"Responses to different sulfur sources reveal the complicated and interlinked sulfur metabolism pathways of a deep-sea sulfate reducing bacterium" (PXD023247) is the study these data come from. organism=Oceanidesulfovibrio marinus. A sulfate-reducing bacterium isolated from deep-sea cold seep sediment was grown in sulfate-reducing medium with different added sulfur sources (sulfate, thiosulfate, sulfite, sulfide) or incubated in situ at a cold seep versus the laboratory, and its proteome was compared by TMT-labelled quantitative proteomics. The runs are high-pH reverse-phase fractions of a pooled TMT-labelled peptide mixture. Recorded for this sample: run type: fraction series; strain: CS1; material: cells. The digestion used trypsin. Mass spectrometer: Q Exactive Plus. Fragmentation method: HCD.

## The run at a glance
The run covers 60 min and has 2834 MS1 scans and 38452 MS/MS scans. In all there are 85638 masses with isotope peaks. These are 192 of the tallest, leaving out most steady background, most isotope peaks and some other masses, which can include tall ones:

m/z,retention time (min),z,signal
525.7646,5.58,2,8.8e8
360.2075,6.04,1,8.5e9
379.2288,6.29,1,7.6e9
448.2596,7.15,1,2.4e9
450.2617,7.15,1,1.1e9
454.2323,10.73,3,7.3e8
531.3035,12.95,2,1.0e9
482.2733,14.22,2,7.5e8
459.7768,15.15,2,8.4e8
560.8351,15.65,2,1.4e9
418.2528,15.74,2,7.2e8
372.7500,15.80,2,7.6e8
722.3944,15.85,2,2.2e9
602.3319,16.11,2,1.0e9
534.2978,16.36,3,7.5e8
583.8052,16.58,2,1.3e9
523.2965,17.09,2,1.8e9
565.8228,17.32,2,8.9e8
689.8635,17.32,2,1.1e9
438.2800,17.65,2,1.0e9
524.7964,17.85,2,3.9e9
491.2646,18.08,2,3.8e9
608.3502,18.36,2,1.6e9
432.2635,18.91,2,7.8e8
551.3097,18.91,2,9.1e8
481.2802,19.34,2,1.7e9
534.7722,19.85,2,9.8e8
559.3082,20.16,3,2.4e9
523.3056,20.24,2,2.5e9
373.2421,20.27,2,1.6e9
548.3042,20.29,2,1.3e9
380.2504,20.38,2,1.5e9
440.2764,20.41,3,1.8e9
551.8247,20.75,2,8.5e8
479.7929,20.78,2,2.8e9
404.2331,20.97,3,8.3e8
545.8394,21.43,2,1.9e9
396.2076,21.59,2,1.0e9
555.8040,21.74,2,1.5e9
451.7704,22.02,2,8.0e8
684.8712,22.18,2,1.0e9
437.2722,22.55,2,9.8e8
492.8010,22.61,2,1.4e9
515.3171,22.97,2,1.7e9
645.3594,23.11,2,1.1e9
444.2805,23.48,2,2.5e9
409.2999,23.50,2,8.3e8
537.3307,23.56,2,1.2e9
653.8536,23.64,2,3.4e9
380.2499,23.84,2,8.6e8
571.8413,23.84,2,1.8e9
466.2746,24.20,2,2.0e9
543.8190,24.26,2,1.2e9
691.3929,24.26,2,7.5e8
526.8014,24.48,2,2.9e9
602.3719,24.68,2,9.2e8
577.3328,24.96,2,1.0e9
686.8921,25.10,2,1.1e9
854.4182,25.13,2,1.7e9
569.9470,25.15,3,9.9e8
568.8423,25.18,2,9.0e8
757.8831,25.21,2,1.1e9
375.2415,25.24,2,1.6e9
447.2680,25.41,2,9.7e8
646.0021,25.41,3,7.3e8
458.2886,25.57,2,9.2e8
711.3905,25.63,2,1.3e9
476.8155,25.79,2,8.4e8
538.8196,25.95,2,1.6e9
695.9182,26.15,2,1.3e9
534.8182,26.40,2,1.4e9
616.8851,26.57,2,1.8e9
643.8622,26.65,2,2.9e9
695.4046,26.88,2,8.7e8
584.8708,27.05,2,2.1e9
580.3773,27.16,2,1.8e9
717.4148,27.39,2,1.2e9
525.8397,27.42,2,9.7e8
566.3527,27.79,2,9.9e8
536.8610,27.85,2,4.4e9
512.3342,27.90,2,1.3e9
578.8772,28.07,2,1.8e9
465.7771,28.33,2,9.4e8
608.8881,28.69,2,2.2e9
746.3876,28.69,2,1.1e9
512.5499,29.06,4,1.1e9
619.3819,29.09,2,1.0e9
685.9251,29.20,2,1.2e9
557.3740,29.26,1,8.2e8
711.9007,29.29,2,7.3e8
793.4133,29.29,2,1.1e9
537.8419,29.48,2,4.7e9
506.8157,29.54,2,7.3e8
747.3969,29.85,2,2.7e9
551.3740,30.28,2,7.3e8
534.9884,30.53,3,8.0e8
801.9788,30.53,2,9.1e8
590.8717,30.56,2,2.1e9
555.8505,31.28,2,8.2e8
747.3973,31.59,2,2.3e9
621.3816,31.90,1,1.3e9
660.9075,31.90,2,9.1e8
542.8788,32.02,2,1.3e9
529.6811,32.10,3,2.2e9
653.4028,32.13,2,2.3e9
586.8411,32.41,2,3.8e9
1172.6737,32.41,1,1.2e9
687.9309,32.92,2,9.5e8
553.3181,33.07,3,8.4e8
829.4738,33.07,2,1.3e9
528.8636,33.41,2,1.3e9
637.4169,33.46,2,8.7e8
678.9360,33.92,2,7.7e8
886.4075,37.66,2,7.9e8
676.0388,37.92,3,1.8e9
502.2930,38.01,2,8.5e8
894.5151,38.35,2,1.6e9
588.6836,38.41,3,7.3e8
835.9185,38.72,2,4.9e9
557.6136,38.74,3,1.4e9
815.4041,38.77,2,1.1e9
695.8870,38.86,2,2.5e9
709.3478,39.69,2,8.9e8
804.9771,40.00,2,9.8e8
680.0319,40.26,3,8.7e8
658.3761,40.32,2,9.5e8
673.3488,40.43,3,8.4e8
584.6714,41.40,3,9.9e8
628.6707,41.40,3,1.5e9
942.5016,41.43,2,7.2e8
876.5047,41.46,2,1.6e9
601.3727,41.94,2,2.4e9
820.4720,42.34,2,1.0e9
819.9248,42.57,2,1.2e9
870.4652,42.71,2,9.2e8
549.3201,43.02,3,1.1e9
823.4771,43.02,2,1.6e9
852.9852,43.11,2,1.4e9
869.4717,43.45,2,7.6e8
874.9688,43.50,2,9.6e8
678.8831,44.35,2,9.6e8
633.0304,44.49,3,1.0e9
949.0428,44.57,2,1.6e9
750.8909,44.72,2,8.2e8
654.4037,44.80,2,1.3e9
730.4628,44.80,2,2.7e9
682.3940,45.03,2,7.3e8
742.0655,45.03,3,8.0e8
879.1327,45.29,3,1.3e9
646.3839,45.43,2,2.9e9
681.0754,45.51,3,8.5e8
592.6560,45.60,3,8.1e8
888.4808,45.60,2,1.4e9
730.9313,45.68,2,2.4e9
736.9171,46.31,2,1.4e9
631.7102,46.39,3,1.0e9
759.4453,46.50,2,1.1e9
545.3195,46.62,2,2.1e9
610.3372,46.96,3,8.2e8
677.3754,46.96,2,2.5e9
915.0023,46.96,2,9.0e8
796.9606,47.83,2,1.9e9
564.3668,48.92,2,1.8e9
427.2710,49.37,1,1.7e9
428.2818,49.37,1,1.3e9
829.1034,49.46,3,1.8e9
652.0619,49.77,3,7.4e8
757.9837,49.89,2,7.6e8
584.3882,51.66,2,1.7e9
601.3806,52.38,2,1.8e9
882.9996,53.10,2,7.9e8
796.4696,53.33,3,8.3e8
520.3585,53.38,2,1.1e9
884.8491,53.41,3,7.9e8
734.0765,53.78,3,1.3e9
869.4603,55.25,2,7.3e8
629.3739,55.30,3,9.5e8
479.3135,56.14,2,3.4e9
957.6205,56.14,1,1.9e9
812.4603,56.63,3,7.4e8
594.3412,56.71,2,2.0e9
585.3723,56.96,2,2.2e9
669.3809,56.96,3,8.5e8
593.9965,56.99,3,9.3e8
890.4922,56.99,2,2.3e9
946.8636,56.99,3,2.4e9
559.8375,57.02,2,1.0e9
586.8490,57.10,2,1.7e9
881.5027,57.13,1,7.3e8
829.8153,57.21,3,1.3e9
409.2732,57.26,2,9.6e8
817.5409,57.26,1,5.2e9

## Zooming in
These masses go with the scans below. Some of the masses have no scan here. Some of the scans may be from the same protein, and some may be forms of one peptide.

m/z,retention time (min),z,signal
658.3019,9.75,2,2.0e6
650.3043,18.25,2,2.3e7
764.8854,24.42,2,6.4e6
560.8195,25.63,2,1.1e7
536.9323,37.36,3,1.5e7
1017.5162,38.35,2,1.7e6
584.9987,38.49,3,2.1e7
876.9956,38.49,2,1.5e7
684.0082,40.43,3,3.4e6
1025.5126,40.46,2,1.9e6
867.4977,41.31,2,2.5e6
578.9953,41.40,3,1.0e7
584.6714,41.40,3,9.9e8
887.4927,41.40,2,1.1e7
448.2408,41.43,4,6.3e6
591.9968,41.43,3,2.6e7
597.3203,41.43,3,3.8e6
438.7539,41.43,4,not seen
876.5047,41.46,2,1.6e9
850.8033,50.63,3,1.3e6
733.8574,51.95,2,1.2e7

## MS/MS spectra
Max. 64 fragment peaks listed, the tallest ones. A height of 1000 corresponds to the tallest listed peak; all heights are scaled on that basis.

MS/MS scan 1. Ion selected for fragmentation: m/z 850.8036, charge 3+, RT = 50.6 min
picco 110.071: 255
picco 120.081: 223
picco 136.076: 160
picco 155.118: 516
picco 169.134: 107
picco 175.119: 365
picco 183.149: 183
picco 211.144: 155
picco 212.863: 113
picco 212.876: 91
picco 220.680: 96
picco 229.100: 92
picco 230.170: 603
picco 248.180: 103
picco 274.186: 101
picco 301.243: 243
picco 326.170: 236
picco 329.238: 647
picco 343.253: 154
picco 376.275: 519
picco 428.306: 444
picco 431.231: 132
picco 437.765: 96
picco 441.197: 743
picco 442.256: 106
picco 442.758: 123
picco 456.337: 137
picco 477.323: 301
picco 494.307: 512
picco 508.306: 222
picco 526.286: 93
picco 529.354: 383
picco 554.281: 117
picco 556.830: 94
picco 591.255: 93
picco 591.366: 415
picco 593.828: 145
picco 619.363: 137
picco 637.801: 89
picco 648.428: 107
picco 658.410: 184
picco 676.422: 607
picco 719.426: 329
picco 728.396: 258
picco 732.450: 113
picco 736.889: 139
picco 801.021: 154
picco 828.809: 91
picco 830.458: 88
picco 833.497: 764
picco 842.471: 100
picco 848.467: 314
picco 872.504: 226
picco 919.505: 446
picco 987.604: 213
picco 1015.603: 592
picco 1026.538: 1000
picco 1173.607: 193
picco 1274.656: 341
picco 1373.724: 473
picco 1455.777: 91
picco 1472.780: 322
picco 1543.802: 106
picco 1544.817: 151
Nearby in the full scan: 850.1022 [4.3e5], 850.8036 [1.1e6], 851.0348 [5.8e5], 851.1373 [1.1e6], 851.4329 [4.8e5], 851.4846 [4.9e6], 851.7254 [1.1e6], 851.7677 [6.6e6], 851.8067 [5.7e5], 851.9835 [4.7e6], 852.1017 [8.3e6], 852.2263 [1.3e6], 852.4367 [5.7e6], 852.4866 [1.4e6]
Peptide candidates: {"[+229.1629]-LFEIM[+15.9949]SIPLNDIAEQNTK[+229.1629]": "99%"}
From: Glycine betaine/L-proline ABC transporter substrate-binding protein ProX (proX, A0A6P1ZF96)
Assigned peaks: y_1 376.275; y_2 477.323; y_3 591.366; y_4 719.426; y_5 848.467; y_6 919.505; b_1 343.253; b_3 619.363; b_4 732.450; y_5-H2O 830.458; b_7-CH4SO 1015.603; immonium F 120.081; tag ion 230.170

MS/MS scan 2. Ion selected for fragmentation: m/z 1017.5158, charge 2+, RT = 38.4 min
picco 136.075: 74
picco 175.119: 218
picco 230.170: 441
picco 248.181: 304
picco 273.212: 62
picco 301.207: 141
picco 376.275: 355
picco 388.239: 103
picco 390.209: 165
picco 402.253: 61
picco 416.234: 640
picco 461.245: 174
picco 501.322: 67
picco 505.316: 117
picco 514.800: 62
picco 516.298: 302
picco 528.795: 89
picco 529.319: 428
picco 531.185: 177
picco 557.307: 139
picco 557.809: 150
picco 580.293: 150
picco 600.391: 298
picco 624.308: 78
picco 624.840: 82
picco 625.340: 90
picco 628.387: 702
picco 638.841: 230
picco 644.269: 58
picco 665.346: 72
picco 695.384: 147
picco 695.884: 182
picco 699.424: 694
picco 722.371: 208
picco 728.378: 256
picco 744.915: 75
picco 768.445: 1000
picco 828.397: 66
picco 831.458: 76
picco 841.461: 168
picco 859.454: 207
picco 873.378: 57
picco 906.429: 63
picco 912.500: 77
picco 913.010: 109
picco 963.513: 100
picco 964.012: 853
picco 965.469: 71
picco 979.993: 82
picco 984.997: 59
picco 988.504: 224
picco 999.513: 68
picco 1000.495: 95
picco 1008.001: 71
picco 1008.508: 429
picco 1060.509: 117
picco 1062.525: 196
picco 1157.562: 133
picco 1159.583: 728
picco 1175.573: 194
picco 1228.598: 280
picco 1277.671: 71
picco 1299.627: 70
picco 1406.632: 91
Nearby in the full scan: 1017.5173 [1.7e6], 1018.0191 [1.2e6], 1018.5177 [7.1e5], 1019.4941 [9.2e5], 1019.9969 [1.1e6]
Peptide candidates: {"[+229.1629]-ADLVAC[+57.0215]PP[+15.9949]GWGC[+57.0215]EK[+229.1629]": "55%", "[+229.1629]-ADLVAC[+57.0215]P[+15.9949]PGWGC[+57.0215]EK[+229.1629]": "25%", "[+229.1629]-ADLVAC[+57.0215]PPGW[+15.9949]GC[+57.0215]EK[+229.1629]": "10%"}
Too few site-determining ions to place the modification firmly.
From: Glycine betaine/L-proline ABC transporter substrate-binding protein ProX (proX, A0A6P1ZF96)
Assigned peaks, assuming the first: y_1 376.275; y_2 505.316; y_3 665.346; y_4 722.371; y_6 965.469; y_8 1175.573; y_10 1406.632; b_1 301.207; b_2 416.234; b_3 529.319; b_4 628.387; b_5 699.424; b_6 859.454; y_7-H2O 1060.509; y_8-H2O 1157.562; a_1 273.212; a_2 388.239; a_3 501.322; a_4 600.391; a_6 831.458; precursor-H2O^2 1008.508; tag ion 230.170

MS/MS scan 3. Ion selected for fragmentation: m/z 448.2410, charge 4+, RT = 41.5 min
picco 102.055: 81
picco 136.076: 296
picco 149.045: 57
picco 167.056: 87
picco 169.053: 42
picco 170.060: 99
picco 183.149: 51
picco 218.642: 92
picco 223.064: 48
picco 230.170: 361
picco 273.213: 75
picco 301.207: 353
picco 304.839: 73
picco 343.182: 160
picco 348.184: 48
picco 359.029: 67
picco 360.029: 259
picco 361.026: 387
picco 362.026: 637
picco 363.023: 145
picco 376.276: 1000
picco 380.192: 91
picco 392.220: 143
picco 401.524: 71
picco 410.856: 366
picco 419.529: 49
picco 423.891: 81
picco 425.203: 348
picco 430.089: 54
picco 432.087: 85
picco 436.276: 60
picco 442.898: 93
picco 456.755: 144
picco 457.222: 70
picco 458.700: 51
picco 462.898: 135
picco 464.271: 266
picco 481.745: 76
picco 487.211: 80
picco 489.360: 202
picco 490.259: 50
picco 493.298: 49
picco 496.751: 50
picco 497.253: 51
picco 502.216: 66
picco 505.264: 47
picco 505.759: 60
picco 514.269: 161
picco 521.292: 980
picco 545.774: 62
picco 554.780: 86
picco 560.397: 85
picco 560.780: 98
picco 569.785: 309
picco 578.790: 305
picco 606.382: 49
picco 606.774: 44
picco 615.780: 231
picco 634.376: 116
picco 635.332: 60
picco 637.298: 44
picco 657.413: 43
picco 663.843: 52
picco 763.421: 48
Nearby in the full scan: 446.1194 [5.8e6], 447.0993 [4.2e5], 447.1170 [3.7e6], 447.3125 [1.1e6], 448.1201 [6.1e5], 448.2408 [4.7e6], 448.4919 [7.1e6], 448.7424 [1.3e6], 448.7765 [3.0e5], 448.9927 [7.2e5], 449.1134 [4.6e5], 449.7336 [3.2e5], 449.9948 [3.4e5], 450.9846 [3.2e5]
Peptide candidates: {"[+229.1629]-AYGLEDSINAIK[+229.1629] with a calcium ion in place of two protons (+37.947 Da) (unlocalised)": "90%"}
From: Glycine betaine/L-proline ABC transporter substrate-binding protein ProX (proX, A0A6P1ZF96)
Assigned peaks: y_1 376.276; y_2 489.360; y_3 560.397; y_7^2 514.269; y_8^2 578.790; y_9^2 635.332; y_10^2 663.843; b_1 301.207; b_2 464.271; b_3 521.292; b_4 634.376; b_5 763.421; y_4-NH3 657.413; y_7-H2O^2 505.264; y_7-NH3^2 505.759; y_8-H2O^2 569.785; a_1 273.213; a_2 436.276; a_3 493.298; a_4 606.382; immonium E 102.055; immonium Y 136.076; tag ion 230.170

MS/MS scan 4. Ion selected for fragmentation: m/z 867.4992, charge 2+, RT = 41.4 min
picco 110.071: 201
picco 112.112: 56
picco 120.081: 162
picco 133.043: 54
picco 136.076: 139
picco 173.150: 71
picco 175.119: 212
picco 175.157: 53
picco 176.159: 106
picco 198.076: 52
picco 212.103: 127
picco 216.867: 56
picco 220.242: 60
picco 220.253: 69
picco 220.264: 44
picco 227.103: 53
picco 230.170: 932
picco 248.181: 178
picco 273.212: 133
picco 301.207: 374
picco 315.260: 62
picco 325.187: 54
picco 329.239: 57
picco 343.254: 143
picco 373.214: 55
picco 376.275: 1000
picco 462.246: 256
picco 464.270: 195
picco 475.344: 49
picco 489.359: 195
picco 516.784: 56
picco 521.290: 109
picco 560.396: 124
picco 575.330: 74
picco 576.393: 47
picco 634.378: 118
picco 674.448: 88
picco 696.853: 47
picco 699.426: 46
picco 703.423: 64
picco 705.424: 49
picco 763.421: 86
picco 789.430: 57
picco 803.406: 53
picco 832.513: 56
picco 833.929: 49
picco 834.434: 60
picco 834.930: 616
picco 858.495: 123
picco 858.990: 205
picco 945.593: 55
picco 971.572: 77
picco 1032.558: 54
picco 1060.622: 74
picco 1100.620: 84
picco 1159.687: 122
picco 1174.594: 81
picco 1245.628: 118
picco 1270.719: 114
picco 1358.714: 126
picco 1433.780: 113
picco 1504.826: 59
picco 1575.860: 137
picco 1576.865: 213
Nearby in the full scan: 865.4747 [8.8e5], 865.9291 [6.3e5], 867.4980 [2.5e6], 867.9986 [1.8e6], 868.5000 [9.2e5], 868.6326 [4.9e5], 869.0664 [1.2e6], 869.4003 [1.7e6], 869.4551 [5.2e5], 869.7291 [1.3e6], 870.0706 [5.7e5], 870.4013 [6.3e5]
Peptide candidates: {"[+229.1629]-AYGLEDS[-18.0106]INAIK[+229.1629]": "45%", "[+229.1629]-AYGLED[-18.0106]SINAIK[+229.1629]": "40%"}
Too few site-determining ions to place the modification firmly.
From: Glycine betaine/L-proline ABC transporter substrate-binding protein ProX (proX, A0A6P1ZF96)
Assigned peaks, assuming the first: y_1 376.275; y_2 489.359; y_3 560.396; y_7 971.572; y_8 1100.620; y_10 1270.719; y_11 1433.780; b_1 301.207; b_2 464.270; b_3 521.290; b_4 634.378; b_5 763.421; b_9 1174.594; b_10 1245.628; b_11 1358.714; a_1 273.212; precursor-H2O^2 858.495; precursor-NH3^2 858.990; immonium Y 136.076; tag ion 230.170

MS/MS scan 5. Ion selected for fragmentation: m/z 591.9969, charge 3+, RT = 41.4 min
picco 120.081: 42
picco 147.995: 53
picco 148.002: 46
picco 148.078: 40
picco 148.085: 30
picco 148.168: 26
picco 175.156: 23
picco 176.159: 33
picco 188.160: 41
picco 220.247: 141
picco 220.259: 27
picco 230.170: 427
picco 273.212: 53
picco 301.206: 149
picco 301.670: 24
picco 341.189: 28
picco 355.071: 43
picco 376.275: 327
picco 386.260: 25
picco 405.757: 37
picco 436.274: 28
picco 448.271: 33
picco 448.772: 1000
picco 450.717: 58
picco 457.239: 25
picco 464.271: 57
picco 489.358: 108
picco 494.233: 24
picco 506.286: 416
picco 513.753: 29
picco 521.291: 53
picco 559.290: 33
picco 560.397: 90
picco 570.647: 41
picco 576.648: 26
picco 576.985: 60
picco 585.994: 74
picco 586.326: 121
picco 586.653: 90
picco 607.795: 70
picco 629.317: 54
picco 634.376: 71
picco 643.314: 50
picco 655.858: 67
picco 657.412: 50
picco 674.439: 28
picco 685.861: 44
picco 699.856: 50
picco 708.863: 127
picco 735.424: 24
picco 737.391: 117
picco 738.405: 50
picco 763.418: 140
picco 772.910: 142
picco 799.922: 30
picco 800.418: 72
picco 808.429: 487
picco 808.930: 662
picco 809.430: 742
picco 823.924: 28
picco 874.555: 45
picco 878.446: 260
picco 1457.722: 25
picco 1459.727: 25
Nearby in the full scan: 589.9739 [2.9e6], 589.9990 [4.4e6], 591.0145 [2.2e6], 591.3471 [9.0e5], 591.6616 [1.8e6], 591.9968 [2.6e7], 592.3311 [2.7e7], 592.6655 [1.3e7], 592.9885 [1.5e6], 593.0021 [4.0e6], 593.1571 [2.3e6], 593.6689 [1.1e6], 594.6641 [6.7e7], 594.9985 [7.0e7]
Compared with scan 3, this peptide measures about 15.97 Da lighter. The peaks in common include that scan's b_1, b_2, b_3, b_4, b_5, y_1, y_2 and y_3. Shifted by that mass, divided by the ion's charge: scan 3's y_7^2 to 506.286, y_10^2 to 655.858.
Peptide candidates: {"[+229.1629]-AYGLEDSINAIK[+229.1629] with a sodium ion in place of a proton (+21.982 Da) (unlocalised)": "90%"}
From: Glycine betaine/L-proline ABC transporter substrate-binding protein ProX (proX, A0A6P1ZF96)
Assigned peaks: y_1 376.275; y_2 489.358; y_3 560.397; y_4 674.439; y_6 874.555; y_7^2 506.286; y_10^2 655.858; y_11^2 737.391; b_1 301.206; b_2 464.271; b_3 521.291; b_4 634.376; b_5 763.418; y_4-NH3 657.412; a_1 273.212; a_2 436.274; a_5 735.424; precursor-H2O^3 585.994; precursor-NH3^3 586.326; tag ion 230.170

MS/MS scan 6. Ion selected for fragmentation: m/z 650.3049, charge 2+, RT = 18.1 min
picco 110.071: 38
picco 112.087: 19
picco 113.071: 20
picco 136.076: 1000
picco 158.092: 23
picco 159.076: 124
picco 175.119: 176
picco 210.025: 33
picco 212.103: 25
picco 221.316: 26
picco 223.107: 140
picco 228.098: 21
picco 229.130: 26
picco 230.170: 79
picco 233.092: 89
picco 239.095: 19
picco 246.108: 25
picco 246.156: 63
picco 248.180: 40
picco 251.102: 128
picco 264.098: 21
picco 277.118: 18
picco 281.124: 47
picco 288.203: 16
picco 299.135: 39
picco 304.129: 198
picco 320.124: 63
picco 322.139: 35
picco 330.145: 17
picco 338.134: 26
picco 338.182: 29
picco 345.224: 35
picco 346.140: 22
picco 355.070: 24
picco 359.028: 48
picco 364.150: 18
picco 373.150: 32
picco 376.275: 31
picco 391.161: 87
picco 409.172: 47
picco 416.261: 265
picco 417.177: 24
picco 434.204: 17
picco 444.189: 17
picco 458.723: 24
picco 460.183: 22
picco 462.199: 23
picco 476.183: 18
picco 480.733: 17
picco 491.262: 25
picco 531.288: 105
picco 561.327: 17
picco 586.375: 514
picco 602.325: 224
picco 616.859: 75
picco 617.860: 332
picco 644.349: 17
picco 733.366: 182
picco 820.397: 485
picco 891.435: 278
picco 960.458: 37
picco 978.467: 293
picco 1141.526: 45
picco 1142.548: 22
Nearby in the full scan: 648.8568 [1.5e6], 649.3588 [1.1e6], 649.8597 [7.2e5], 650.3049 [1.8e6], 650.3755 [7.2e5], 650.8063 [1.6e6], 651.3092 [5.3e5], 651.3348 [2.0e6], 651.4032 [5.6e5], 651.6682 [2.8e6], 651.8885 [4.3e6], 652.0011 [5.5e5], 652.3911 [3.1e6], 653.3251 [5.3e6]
Peptide candidates: {"ASYSASMADAVAR": "99%"}
From: Glycine betaine/L-proline ABC transporter substrate-binding protein ProX (proX, A0A6P1ZF96)
Assigned peaks: y_1 175.119; y_2 246.156; y_3 345.224; y_4 416.261; y_5 531.288; y_6 602.325; y_7 733.366; y_8 820.397; y_9 891.435; y_10 978.467; y_11 1141.526; b_2 159.076; b_3 322.139; b_4 409.172; y_1-NH3 158.092; y_2-NH3 229.130; y_10-H2O 960.458; y_10-H2O^2 480.733; b_3-H2O 304.129; b_4-H2O 391.161; b_5-H2O 462.199; internal-SY-CO 223.107; internal-SAS-H2O 228.098; internal-SY-H2O 233.092; internal-SAS 246.108; internal-SY 251.102; internal-SYS-H2O 320.124; internal-SYS 338.134; immonium R-NH3 112.087; immonium Y 136.076

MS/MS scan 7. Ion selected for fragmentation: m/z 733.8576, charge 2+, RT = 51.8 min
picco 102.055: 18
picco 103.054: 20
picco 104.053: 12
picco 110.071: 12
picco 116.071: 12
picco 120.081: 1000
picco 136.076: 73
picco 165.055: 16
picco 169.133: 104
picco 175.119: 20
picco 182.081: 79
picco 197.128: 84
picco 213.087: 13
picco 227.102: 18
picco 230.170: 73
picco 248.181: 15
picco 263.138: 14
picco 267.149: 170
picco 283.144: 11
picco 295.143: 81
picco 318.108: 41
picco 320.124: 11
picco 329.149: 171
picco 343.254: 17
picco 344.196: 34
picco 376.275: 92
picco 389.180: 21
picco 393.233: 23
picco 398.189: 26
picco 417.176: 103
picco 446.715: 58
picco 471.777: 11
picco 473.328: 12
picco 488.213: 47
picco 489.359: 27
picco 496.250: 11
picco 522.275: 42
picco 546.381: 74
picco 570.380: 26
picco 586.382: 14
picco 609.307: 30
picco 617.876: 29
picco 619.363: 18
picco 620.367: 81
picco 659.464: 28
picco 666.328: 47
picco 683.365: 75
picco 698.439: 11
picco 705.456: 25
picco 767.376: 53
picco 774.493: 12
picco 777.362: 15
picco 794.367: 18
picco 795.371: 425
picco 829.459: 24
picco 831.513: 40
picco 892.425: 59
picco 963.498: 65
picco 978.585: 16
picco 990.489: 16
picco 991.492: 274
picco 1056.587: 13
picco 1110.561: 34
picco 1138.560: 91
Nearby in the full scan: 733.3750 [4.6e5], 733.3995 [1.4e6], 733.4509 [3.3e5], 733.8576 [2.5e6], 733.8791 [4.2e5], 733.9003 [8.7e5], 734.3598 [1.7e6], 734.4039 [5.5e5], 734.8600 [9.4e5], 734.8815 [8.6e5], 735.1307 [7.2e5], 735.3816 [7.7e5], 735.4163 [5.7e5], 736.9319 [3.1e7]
Peptide candidates: {"[+229.1629]-YESGEPVFFY": "99%"}
From: Glycine betaine/L-proline ABC transporter substrate-binding protein ProX (proX, A0A6P1ZF96)
Assigned peaks: y_1 182.081; y_2 329.149; b_1 393.233; b_2 522.275; b_3 609.307; b_4 666.328; b_5 795.371; b_6 892.425; b_7 991.492; b_8 1138.560; b_5-H2O 777.362; a_5 767.376; a_7 963.498; a_8 1110.561; internal-PV-CO 169.133; internal-PV 197.128; internal-EP 227.102; internal-FF-CO 267.149; internal-FF 295.143; internal-PVF 344.196; immonium E 102.055; immonium F 120.081; immonium Y 136.076; tag ion 230.170

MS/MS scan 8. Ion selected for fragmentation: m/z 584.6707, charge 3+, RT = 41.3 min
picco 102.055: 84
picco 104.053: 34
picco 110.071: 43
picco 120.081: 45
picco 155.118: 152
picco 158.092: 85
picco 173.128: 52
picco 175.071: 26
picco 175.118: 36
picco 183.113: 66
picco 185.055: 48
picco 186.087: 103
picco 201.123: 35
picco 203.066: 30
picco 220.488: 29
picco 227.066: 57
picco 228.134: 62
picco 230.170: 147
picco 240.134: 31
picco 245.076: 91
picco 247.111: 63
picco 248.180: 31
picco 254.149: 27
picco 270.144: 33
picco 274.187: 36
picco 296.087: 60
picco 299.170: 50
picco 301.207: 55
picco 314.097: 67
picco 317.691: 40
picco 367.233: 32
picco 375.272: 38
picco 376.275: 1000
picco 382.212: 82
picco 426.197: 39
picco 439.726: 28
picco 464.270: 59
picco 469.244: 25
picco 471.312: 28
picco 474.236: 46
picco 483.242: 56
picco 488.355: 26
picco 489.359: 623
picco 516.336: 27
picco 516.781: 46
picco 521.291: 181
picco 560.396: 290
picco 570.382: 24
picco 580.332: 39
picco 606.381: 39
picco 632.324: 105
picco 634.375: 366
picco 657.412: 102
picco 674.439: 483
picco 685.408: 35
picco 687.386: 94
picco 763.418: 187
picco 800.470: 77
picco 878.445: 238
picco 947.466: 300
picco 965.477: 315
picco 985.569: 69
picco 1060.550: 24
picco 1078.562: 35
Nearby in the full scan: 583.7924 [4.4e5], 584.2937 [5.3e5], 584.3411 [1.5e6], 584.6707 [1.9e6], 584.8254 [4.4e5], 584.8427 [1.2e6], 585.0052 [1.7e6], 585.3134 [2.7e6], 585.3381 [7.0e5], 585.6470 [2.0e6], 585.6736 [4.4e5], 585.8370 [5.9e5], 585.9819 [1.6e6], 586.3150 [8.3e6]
Compared with scan 5, this peptide measures about 21.98 Da lighter. Recurring here: that scan's b_2, b_3, b_4, b_5, y_1, y_2, y_3 and y_4.
Peptide candidates: {"[+229.1629]-AYGLEDSINAIK[+229.1629]": "99%"}
From: Glycine betaine/L-proline ABC transporter substrate-binding protein ProX (proX, A0A6P1ZF96)
Assigned peaks: y_1 376.275; y_2 489.359; y_3 560.396; y_4 674.439; b_1 301.207; b_2 464.270; b_3 521.291; b_4 634.375; b_5 763.418; b_6 878.445; b_7 965.477; b_8 1078.562; y_4-NH3 657.412; b_7-H2O 947.466; b_8-H2O 1060.550; a_4 606.381; internal-NA-CO 158.092; internal-SI-CO 173.128; internal-DS-CO 175.071; internal-SI-H2O 183.113; internal-DS-H2O 185.055; internal-NA 186.087; internal-SI 201.123; internal-DS 203.066; internal-ED-H2O 227.066; internal-IN 228.134; internal-ED 245.076; internal-INA 299.170; immonium E 102.055; tag ion 230.170

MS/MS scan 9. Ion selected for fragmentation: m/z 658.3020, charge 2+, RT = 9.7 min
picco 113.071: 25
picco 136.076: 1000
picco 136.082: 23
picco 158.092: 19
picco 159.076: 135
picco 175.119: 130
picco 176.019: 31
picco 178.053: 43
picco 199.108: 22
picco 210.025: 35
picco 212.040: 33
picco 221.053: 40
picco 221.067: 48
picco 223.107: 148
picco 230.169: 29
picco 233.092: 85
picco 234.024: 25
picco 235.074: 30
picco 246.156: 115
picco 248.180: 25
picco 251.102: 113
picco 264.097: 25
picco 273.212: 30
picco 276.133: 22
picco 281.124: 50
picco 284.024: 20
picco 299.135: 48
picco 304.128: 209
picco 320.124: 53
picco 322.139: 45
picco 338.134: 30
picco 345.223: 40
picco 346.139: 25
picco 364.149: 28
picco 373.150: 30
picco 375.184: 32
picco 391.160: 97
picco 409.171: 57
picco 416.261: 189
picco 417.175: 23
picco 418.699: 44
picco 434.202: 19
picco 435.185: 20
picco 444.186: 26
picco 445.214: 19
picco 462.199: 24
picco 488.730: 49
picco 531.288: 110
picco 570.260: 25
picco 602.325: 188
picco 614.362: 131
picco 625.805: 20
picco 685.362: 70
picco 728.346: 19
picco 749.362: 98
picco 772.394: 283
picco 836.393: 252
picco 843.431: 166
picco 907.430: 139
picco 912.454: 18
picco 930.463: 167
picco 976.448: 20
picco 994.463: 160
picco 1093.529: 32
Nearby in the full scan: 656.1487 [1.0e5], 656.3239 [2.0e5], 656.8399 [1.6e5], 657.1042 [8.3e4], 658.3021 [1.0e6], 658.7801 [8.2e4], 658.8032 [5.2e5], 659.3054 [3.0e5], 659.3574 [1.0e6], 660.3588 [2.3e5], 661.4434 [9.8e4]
Relative to scan 6, the neutral mass is about 15.99 Da heavier. Recurring here: scan 6's b_3, b_4, y_1, y_2, y_3, y_4, y_5 and y_6. Shifted by that mass: scan 6's y_7 to 749.362, y_8 to 836.393, y_9 to 907.430, y_10 to 994.463.
Peptide candidates: {"ASYSASM[+15.9949]ADAVAR": "99%"}
From: Glycine betaine/L-proline ABC transporter substrate-binding protein ProX (proX, A0A6P1ZF96)
Assigned peaks: y_1 175.119; y_2 246.156; y_3 345.223; y_4 416.261; y_5 531.288; y_6 602.325; y_7 749.362; y_7^2 375.184; y_8 836.393; y_8^2 418.699; y_9 907.430; y_10 994.463; b_2 159.076; b_3 322.139; b_4 409.171; y_1-NH3 158.092; y_7-CH4SO 685.362; y_8-CH4SO 772.394; y_9-CH4SO 843.431; y_9-H2O^2 445.214; y_10-CH4SO 930.463; y_10-H2O 976.448; y_10-H2O^2 488.730; y_11-CH4SO 1093.529; y_11-H2O^2 570.260; b_3-H2O 304.128; b_4-H2O 391.160; b_5-H2O 462.199; internal-SY-CO 223.107; internal-SY-H2O 233.092; internal-SM[+15.9949] 235.074; internal-SY 251.102; internal-SYS-H2O 320.124; internal-SYS 338.134; immonium Y 136.076

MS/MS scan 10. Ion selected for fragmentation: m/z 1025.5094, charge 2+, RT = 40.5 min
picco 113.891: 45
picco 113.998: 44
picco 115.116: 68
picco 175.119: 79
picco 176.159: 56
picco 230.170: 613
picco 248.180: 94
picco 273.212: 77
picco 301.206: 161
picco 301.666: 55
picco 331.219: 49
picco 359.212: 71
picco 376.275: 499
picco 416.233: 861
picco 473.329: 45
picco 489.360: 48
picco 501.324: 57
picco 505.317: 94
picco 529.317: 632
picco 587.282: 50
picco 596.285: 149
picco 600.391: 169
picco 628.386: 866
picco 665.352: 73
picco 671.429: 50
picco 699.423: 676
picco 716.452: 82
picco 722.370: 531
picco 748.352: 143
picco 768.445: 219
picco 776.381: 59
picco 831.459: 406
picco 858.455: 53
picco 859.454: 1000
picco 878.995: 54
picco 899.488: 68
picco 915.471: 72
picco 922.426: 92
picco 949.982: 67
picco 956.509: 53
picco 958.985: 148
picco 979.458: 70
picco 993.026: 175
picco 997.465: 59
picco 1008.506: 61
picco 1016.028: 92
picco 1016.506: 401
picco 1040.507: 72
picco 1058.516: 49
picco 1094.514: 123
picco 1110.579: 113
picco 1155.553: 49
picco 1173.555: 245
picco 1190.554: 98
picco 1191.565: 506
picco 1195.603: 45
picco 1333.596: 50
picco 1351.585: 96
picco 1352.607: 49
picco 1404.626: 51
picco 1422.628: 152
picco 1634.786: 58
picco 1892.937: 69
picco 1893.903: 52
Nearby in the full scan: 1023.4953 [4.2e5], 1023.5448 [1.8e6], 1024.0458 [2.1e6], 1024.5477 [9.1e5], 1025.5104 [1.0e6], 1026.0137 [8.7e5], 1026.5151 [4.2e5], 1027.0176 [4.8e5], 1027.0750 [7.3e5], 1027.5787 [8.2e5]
Peptide candidates: {"[+229.1629]-ADLVAC[+57.0215]PPGW[+31.9898]GC[+57.0215]EK[+229.1629]": "90%"}
From: Glycine betaine/L-proline ABC transporter substrate-binding protein ProX (proX, A0A6P1ZF96)
Assigned peaks: y_1 376.275; y_2 505.317; y_3 665.352; y_4 722.370; y_6 997.465; y_7 1094.514; y_8 1191.565; y_8^2 596.285; y_9 1351.585; y_10 1422.628; y_12 1634.786; b_1 301.206; b_2 416.233; b_3 529.317; b_4 628.386; b_5 699.423; b_6 859.454; b_7 956.509; b_9 1110.579; y_5-H2O 922.426; y_6-H2O 979.458; y_8-H2O 1173.555; y_8-H2O^2 587.282; y_9-H2O 1333.596; y_10-H2O 1404.626; a_1 273.212; a_3 501.324; a_4 600.391; a_5 671.429; a_6 831.459; precursor-H2O^2 1016.506; tag ion 230.170

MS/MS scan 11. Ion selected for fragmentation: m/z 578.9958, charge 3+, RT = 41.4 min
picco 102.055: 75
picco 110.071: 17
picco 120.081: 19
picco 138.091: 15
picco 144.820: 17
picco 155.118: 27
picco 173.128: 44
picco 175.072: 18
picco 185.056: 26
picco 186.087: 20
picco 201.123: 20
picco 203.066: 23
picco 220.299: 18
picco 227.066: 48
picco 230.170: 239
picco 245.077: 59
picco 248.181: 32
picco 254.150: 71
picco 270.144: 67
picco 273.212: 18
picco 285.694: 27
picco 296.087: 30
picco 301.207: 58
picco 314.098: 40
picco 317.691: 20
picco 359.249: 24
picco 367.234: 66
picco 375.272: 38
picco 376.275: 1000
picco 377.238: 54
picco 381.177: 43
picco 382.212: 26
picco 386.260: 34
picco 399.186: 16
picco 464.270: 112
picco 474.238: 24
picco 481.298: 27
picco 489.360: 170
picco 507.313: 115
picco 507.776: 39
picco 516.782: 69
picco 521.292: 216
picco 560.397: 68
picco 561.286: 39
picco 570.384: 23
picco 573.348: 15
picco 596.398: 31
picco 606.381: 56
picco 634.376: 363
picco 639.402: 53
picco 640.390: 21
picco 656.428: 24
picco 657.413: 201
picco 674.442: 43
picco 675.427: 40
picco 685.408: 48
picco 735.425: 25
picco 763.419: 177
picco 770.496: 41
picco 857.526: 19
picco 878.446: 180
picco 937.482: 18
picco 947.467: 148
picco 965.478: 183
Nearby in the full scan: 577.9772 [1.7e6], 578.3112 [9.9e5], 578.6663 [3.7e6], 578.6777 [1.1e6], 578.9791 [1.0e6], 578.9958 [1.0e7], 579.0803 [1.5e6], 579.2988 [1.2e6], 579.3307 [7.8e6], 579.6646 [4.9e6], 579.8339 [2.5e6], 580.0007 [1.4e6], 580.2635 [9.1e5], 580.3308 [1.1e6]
Relative to scan 8, the neutral mass is about 17.02 Da lighter. Recurring here: that scan's b_3, b_4, b_5, b_6, b_7, y_1, y_2 and y_3. Shifted by that mass: that scan's y_4 to 657.413.
Peptide candidates: {"[+229.1629]-AYGLEDSIN[-17.0265]AIK[+229.1629]": "75%"}
From: Glycine betaine/L-proline ABC transporter substrate-binding protein ProX (proX, A0A6P1ZF96), if the peptide is right
Assigned peaks: y_1 376.275; y_2 489.360; y_3 560.397; y_4 657.413; y_5 770.496; y_6 857.526; b_1 301.207; b_2 464.270; b_3 521.292; b_4 634.376; b_5 763.419; b_6 878.446; b_7 965.478; y_1-NH3 359.249; y_4-H2O 639.402; y_4-NH3 640.390; y_5-NH3^2 377.238; b_7-H2O 947.467; a_1 273.212; a_4 606.381; a_5 735.425; a_7 937.482; internal-SI-CO 173.128; internal-DS-CO 175.072; internal-DS-H2O 185.056; internal-SI 201.123; internal-DS 203.066; internal-ED-H2O 227.066; internal-ED 245.077; immonium E 102.055; tag ion 230.170

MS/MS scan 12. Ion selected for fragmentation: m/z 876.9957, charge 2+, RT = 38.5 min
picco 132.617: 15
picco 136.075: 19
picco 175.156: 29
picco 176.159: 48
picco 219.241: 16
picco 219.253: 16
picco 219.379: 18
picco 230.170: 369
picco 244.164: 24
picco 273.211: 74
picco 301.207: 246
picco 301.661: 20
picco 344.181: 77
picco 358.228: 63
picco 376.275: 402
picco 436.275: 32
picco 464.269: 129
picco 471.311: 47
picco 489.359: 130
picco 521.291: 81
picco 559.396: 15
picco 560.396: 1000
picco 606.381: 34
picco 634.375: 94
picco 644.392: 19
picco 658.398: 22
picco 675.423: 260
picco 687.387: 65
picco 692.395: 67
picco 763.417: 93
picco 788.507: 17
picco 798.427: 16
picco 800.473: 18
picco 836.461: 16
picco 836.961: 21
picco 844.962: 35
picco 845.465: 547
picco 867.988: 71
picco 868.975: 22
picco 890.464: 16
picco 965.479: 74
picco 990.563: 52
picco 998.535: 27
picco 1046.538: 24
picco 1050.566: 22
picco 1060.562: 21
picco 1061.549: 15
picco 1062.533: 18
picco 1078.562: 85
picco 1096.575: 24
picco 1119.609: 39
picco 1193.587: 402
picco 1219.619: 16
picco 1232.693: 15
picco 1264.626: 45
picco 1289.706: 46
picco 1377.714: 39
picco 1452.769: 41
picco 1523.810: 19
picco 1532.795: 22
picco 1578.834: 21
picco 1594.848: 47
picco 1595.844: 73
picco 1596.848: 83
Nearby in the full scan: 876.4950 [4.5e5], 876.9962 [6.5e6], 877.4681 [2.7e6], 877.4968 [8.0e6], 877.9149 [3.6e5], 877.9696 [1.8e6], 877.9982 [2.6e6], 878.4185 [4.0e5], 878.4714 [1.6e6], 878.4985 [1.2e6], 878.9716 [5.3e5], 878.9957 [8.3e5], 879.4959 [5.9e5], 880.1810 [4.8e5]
Against scan 8, the neutral mass is about 0.99 Da heavier. Recurring here: that scan's b_3, b_4, b_5, b_7, b_8, y_1, y_2 and y_3. Moved by the same mass: scan 8's y_4 to 675.423.
Peptide candidates: {"[+229.1629]-AYGLEDSIN[+0.9840]AIK[+229.1629]": "99%"}
From: Glycine betaine/L-proline ABC transporter substrate-binding protein ProX (proX, A0A6P1ZF96)
Assigned peaks: y_1 376.275; y_2 489.359; y_3 560.396; y_4 675.423; y_5 788.507; y_7 990.563; y_8 1119.609; y_9 1232.693; y_10 1289.706; y_11 1452.769; b_1 301.207; b_2 464.269; b_3 521.291; b_4 634.375; b_5 763.417; b_7 965.479; b_8 1078.562; b_9 1193.587; b_10 1264.626; b_11 1377.714; y_4-NH3 658.398; a_1 273.211; a_2 436.275; a_4 606.381; a_8 1050.566; precursor-H2O^2 867.988; immonium Y 136.075; tag ion 230.170

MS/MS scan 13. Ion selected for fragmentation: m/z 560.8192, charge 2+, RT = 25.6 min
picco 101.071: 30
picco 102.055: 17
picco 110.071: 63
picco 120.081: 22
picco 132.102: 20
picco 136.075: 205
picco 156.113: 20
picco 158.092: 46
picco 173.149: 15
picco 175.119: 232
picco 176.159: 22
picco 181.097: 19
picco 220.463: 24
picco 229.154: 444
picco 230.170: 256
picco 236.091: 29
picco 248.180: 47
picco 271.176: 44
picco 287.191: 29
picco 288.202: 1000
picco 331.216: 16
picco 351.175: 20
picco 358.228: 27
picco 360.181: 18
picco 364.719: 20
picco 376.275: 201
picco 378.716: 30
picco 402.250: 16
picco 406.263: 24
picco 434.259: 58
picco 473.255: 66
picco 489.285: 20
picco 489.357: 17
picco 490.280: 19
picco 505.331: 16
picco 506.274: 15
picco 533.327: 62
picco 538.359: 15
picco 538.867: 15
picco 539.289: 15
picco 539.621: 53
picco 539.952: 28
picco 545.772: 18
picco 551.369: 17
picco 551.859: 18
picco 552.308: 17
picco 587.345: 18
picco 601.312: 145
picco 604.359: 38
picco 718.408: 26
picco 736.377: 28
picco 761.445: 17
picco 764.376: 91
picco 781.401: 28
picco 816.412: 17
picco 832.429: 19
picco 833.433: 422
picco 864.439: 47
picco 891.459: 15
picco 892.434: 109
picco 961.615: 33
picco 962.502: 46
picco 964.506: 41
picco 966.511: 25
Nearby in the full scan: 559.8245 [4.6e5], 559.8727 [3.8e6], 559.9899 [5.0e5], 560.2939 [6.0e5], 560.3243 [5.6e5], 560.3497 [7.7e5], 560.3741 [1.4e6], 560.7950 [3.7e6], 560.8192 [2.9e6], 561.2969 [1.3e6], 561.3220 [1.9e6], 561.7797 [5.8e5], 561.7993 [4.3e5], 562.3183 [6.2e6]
Peptide candidates: {"[+229.1629]-GFVANDIR": "99%"}
From: Glycine betaine/L-proline ABC transporter substrate-binding protein ProX (proX, A0A6P1ZF96)
Assigned peaks: y_1 175.119; y_2 288.202; b_1 287.191; b_2 434.259; b_3 533.327; b_4 604.359; b_5 718.408; b_6 833.433; y_1-NH3 158.092; y_2-NH3 271.176; b_6-NH3 816.412; a_2 406.263; a_3 505.331; precursor-NH3^2 552.308; immonium F 120.081; tag ion 230.170

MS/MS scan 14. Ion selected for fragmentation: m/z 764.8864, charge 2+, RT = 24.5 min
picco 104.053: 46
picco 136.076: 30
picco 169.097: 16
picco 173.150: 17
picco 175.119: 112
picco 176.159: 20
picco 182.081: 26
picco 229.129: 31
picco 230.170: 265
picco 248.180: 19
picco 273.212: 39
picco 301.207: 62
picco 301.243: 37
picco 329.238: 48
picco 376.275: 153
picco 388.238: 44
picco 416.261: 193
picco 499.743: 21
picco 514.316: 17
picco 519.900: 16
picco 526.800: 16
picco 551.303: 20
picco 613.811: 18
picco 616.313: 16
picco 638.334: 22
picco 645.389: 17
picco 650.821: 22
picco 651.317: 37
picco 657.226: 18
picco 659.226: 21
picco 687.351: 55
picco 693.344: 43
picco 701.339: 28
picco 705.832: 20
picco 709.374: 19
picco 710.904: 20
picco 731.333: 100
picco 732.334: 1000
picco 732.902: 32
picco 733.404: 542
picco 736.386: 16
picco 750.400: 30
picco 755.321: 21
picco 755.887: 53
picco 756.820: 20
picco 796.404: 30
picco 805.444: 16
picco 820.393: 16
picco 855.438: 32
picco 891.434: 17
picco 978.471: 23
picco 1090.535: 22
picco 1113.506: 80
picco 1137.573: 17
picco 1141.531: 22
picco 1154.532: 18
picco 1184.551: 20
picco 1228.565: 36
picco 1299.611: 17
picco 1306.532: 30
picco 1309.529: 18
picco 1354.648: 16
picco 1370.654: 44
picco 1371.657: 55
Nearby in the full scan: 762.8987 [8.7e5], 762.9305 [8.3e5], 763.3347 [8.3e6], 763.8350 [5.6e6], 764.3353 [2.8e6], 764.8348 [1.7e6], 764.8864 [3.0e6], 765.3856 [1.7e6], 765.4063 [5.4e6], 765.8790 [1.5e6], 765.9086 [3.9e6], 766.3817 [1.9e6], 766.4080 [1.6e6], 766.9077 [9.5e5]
Relative to scan 6, the neutral mass is about 229.16 Da heavier. The peaks in common include that scan's y_1, y_4, y_8, y_9, y_10 and y_11. Shifted by that mass: scan 6's b_2 to 388.238, b_3 to 551.303, b_4 to 638.334.
Peptide candidates: {"[+229.1629]-ASYSASMADAVAR": "99%"}
From: Glycine betaine/L-proline ABC transporter substrate-binding protein ProX (proX, A0A6P1ZF96)
Assigned peaks: y_1 175.119; y_4 416.261; y_8 820.393; y_9 891.434; y_10 978.471; y_11 1141.531; y_12 1228.565; b_1 301.207; b_2 388.238; b_3 551.303; b_4 638.334; b_5 709.374; b_6 796.404; b_9 1113.506; b_10 1184.551; b_12 1354.648; y_2-NH3 229.129; a_1 273.212; precursor-H2O^2 755.887; immonium M 104.053; immonium Y 136.076; tag ion 230.170

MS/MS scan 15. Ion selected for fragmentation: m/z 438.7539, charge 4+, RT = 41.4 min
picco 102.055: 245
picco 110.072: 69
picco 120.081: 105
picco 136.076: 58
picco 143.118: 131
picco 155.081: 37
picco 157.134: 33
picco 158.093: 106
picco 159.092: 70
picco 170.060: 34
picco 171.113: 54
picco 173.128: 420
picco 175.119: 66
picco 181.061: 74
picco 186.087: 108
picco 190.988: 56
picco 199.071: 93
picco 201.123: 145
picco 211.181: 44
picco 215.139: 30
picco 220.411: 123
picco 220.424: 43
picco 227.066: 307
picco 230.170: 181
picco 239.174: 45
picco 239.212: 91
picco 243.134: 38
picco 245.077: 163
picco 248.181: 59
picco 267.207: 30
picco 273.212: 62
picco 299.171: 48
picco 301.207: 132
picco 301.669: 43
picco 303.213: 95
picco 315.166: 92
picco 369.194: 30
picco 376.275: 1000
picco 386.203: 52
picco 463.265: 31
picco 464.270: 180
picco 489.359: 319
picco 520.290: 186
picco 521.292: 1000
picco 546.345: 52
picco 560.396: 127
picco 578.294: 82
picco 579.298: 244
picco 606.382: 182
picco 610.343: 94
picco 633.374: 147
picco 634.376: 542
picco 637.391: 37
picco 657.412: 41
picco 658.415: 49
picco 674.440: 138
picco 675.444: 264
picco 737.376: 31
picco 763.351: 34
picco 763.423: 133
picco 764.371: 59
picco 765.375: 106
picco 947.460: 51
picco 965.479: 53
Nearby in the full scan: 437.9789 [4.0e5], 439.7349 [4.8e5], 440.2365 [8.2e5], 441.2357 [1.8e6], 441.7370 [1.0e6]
Same neutral mass as scan 8, at another charge and at about the same time. Shared peaks include scan 8's b_3, b_4, b_5, b_7, y_1, y_2, y_3 and y_4.
Peptide candidates: {"[+229.1629]-AYGLEDSINAIK[+229.1629]": "99%"}
From: Glycine betaine/L-proline ABC transporter substrate-binding protein ProX (proX, A0A6P1ZF96)
Assigned peaks: y_1 376.275; y_2 489.359; y_3 560.396; y_4 674.440; b_1 301.207; b_2 464.270; b_3 521.292; b_4 634.376; b_5 763.423; b_7 965.479; y_4-NH3 657.412; b_7-H2O 947.460; a_1 273.212; a_4 606.382; internal-GL-CO 143.118; internal-NA-CO 158.093; internal-GL 171.113; internal-SI-CO 173.128; internal-NA 186.087; internal-SI 201.123; internal-LE-CO 215.139; internal-ED-H2O 227.066; internal-LE 243.134; internal-ED 245.077; internal-INA 299.171; internal-SIN 315.166; internal-SINA 386.203; immonium E 102.055; immonium Y 136.076; tag ion 230.170

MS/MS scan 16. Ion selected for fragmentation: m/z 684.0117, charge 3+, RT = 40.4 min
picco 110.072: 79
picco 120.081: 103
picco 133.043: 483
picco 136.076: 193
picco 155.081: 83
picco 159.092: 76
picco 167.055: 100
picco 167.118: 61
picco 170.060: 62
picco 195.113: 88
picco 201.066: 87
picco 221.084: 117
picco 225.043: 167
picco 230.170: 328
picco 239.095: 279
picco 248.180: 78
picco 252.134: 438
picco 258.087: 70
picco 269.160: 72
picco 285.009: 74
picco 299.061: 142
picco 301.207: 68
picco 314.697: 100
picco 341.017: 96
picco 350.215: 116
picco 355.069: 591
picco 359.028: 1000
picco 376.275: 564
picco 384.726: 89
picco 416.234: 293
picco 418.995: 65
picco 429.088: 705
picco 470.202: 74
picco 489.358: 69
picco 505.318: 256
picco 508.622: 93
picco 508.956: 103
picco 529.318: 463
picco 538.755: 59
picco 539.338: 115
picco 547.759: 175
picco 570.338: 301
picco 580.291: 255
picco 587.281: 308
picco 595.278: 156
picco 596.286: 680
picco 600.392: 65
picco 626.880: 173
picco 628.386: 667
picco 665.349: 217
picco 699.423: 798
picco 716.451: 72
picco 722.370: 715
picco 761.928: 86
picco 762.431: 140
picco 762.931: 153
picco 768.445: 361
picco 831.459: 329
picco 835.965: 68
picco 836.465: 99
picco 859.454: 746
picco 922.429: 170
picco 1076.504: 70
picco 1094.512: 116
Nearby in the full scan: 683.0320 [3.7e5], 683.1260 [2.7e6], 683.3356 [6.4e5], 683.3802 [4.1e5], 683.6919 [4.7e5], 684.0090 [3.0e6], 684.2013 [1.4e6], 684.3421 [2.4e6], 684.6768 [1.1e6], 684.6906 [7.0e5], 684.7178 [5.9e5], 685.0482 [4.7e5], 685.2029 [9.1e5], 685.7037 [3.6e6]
The same neutral mass as scan 10, in a different charge state and at about the same time. The peaks in common include that scan's b_5, b_6, y_1, y_2, y_3, y_4, y_7 and y_8^2.
Peptide candidates: {"[+229.1629]-ADLVAC[+57.0215]PPGW[+31.9898]GC[+57.0215]EK[+229.1629]": "85%"}
From: Glycine betaine/L-proline ABC transporter substrate-binding protein ProX (proX, A0A6P1ZF96)
Assigned peaks: y_1 376.275; y_2 505.318; y_3 665.349; y_4 722.370; y_7 1094.512; y_7^2 547.759; y_8^2 596.286; b_1 301.207; b_2 416.234; b_3 529.318; b_4 628.386; b_5 699.423; b_6 859.454; y_5-H2O 922.429; y_7-H2O 1076.504; y_7-H2O^2 538.755; y_8-H2O^2 587.281; a_4 600.392; a_6 831.459; internal-PG 155.081; internal-PP-CO 167.118; internal-PP 195.113; internal-PPG 252.134; internal-PPGW[+31.9898] 470.202; immonium C(cam) 133.043; immonium W 159.092; tag ion 230.170

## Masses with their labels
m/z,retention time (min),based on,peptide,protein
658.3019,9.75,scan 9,ASYSASM[+15.9949]ADAVAR,proX
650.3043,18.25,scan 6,ASYSASMADAVAR,proX
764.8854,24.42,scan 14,[+229.1629]-ASYSASMADAVAR,proX
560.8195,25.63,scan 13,[+229.1629]-GFVANDIR,proX
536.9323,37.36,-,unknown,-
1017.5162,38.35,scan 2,[+229.1629]-ADLVAC[+57.0215]PP[+15.9949]GWGC[+57.0215]EK[+229.1629] (site uncertain),proX
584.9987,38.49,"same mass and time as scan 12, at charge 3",[+229.1629]-AYGLEDSIN[+0.9840]AIK[+229.1629],proX
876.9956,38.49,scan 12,[+229.1629]-AYGLEDSIN[+0.9840]AIK[+229.1629],proX
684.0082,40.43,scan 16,[+229.1629]-ADLVAC[+57.0215]PPGW[+31.9898]GC[+57.0215]EK[+229.1629],proX
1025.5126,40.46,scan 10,[+229.1629]-ADLVAC[+57.0215]PPGW[+31.9898]GC[+57.0215]EK[+229.1629],proX
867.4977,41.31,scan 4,[+229.1629]-AYGLEDS[-18.0106]INAIK[+229.1629] (site uncertain),proX
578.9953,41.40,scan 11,[+229.1629]-AYGLEDSIN[-17.0265]AIK[+229.1629] (uncertain),"proX, if the peptide is right"
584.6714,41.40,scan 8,[+229.1629]-AYGLEDSINAIK[+229.1629],proX
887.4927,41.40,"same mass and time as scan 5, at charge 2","[+229.1629]-AYGLEDSINAIK[+229.1629] plus a sodium ion in place of a proton (+21.982 Da), site not determined",proX
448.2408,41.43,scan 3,"[+229.1629]-AYGLEDSINAIK[+229.1629] plus a calcium ion in place of two protons (+37.947 Da), site not determined",proX
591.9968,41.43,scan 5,[+229.1629]-AYGLEDSINAIK[+229.1629] with a sodium ion in place of a proton (+21.982 Da); the site is not settled,proX
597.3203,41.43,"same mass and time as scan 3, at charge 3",[+229.1629]-AYGLEDSINAIK[+229.1629] with a calcium ion in place of two protons (+37.947 Da); the site is not settled,proX
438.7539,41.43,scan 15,[+229.1629]-AYGLEDSINAIK[+229.1629],proX
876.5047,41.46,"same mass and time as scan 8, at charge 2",[+229.1629]-AYGLEDSINAIK[+229.1629],proX
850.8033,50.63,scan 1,[+229.1629]-LFEIM[+15.9949]SIPLNDIAEQNTK[+229.1629],proX
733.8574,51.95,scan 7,[+229.1629]-YESGEPVFFY,proX

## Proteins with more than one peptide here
- Scans 1, 2, 3, 4, 5, 6, 7, 8, 9, 10, 12, 13, 14, 15 and 16: 6 peptides of Glycine betaine/L-proline ABC transporter substrate-binding protein ProX (proX, A0A6P1ZF96). These scans cover residues 155-168, 176-210, 264-271 and 288-305 of its 343 residues. Scan 11 may belong here too.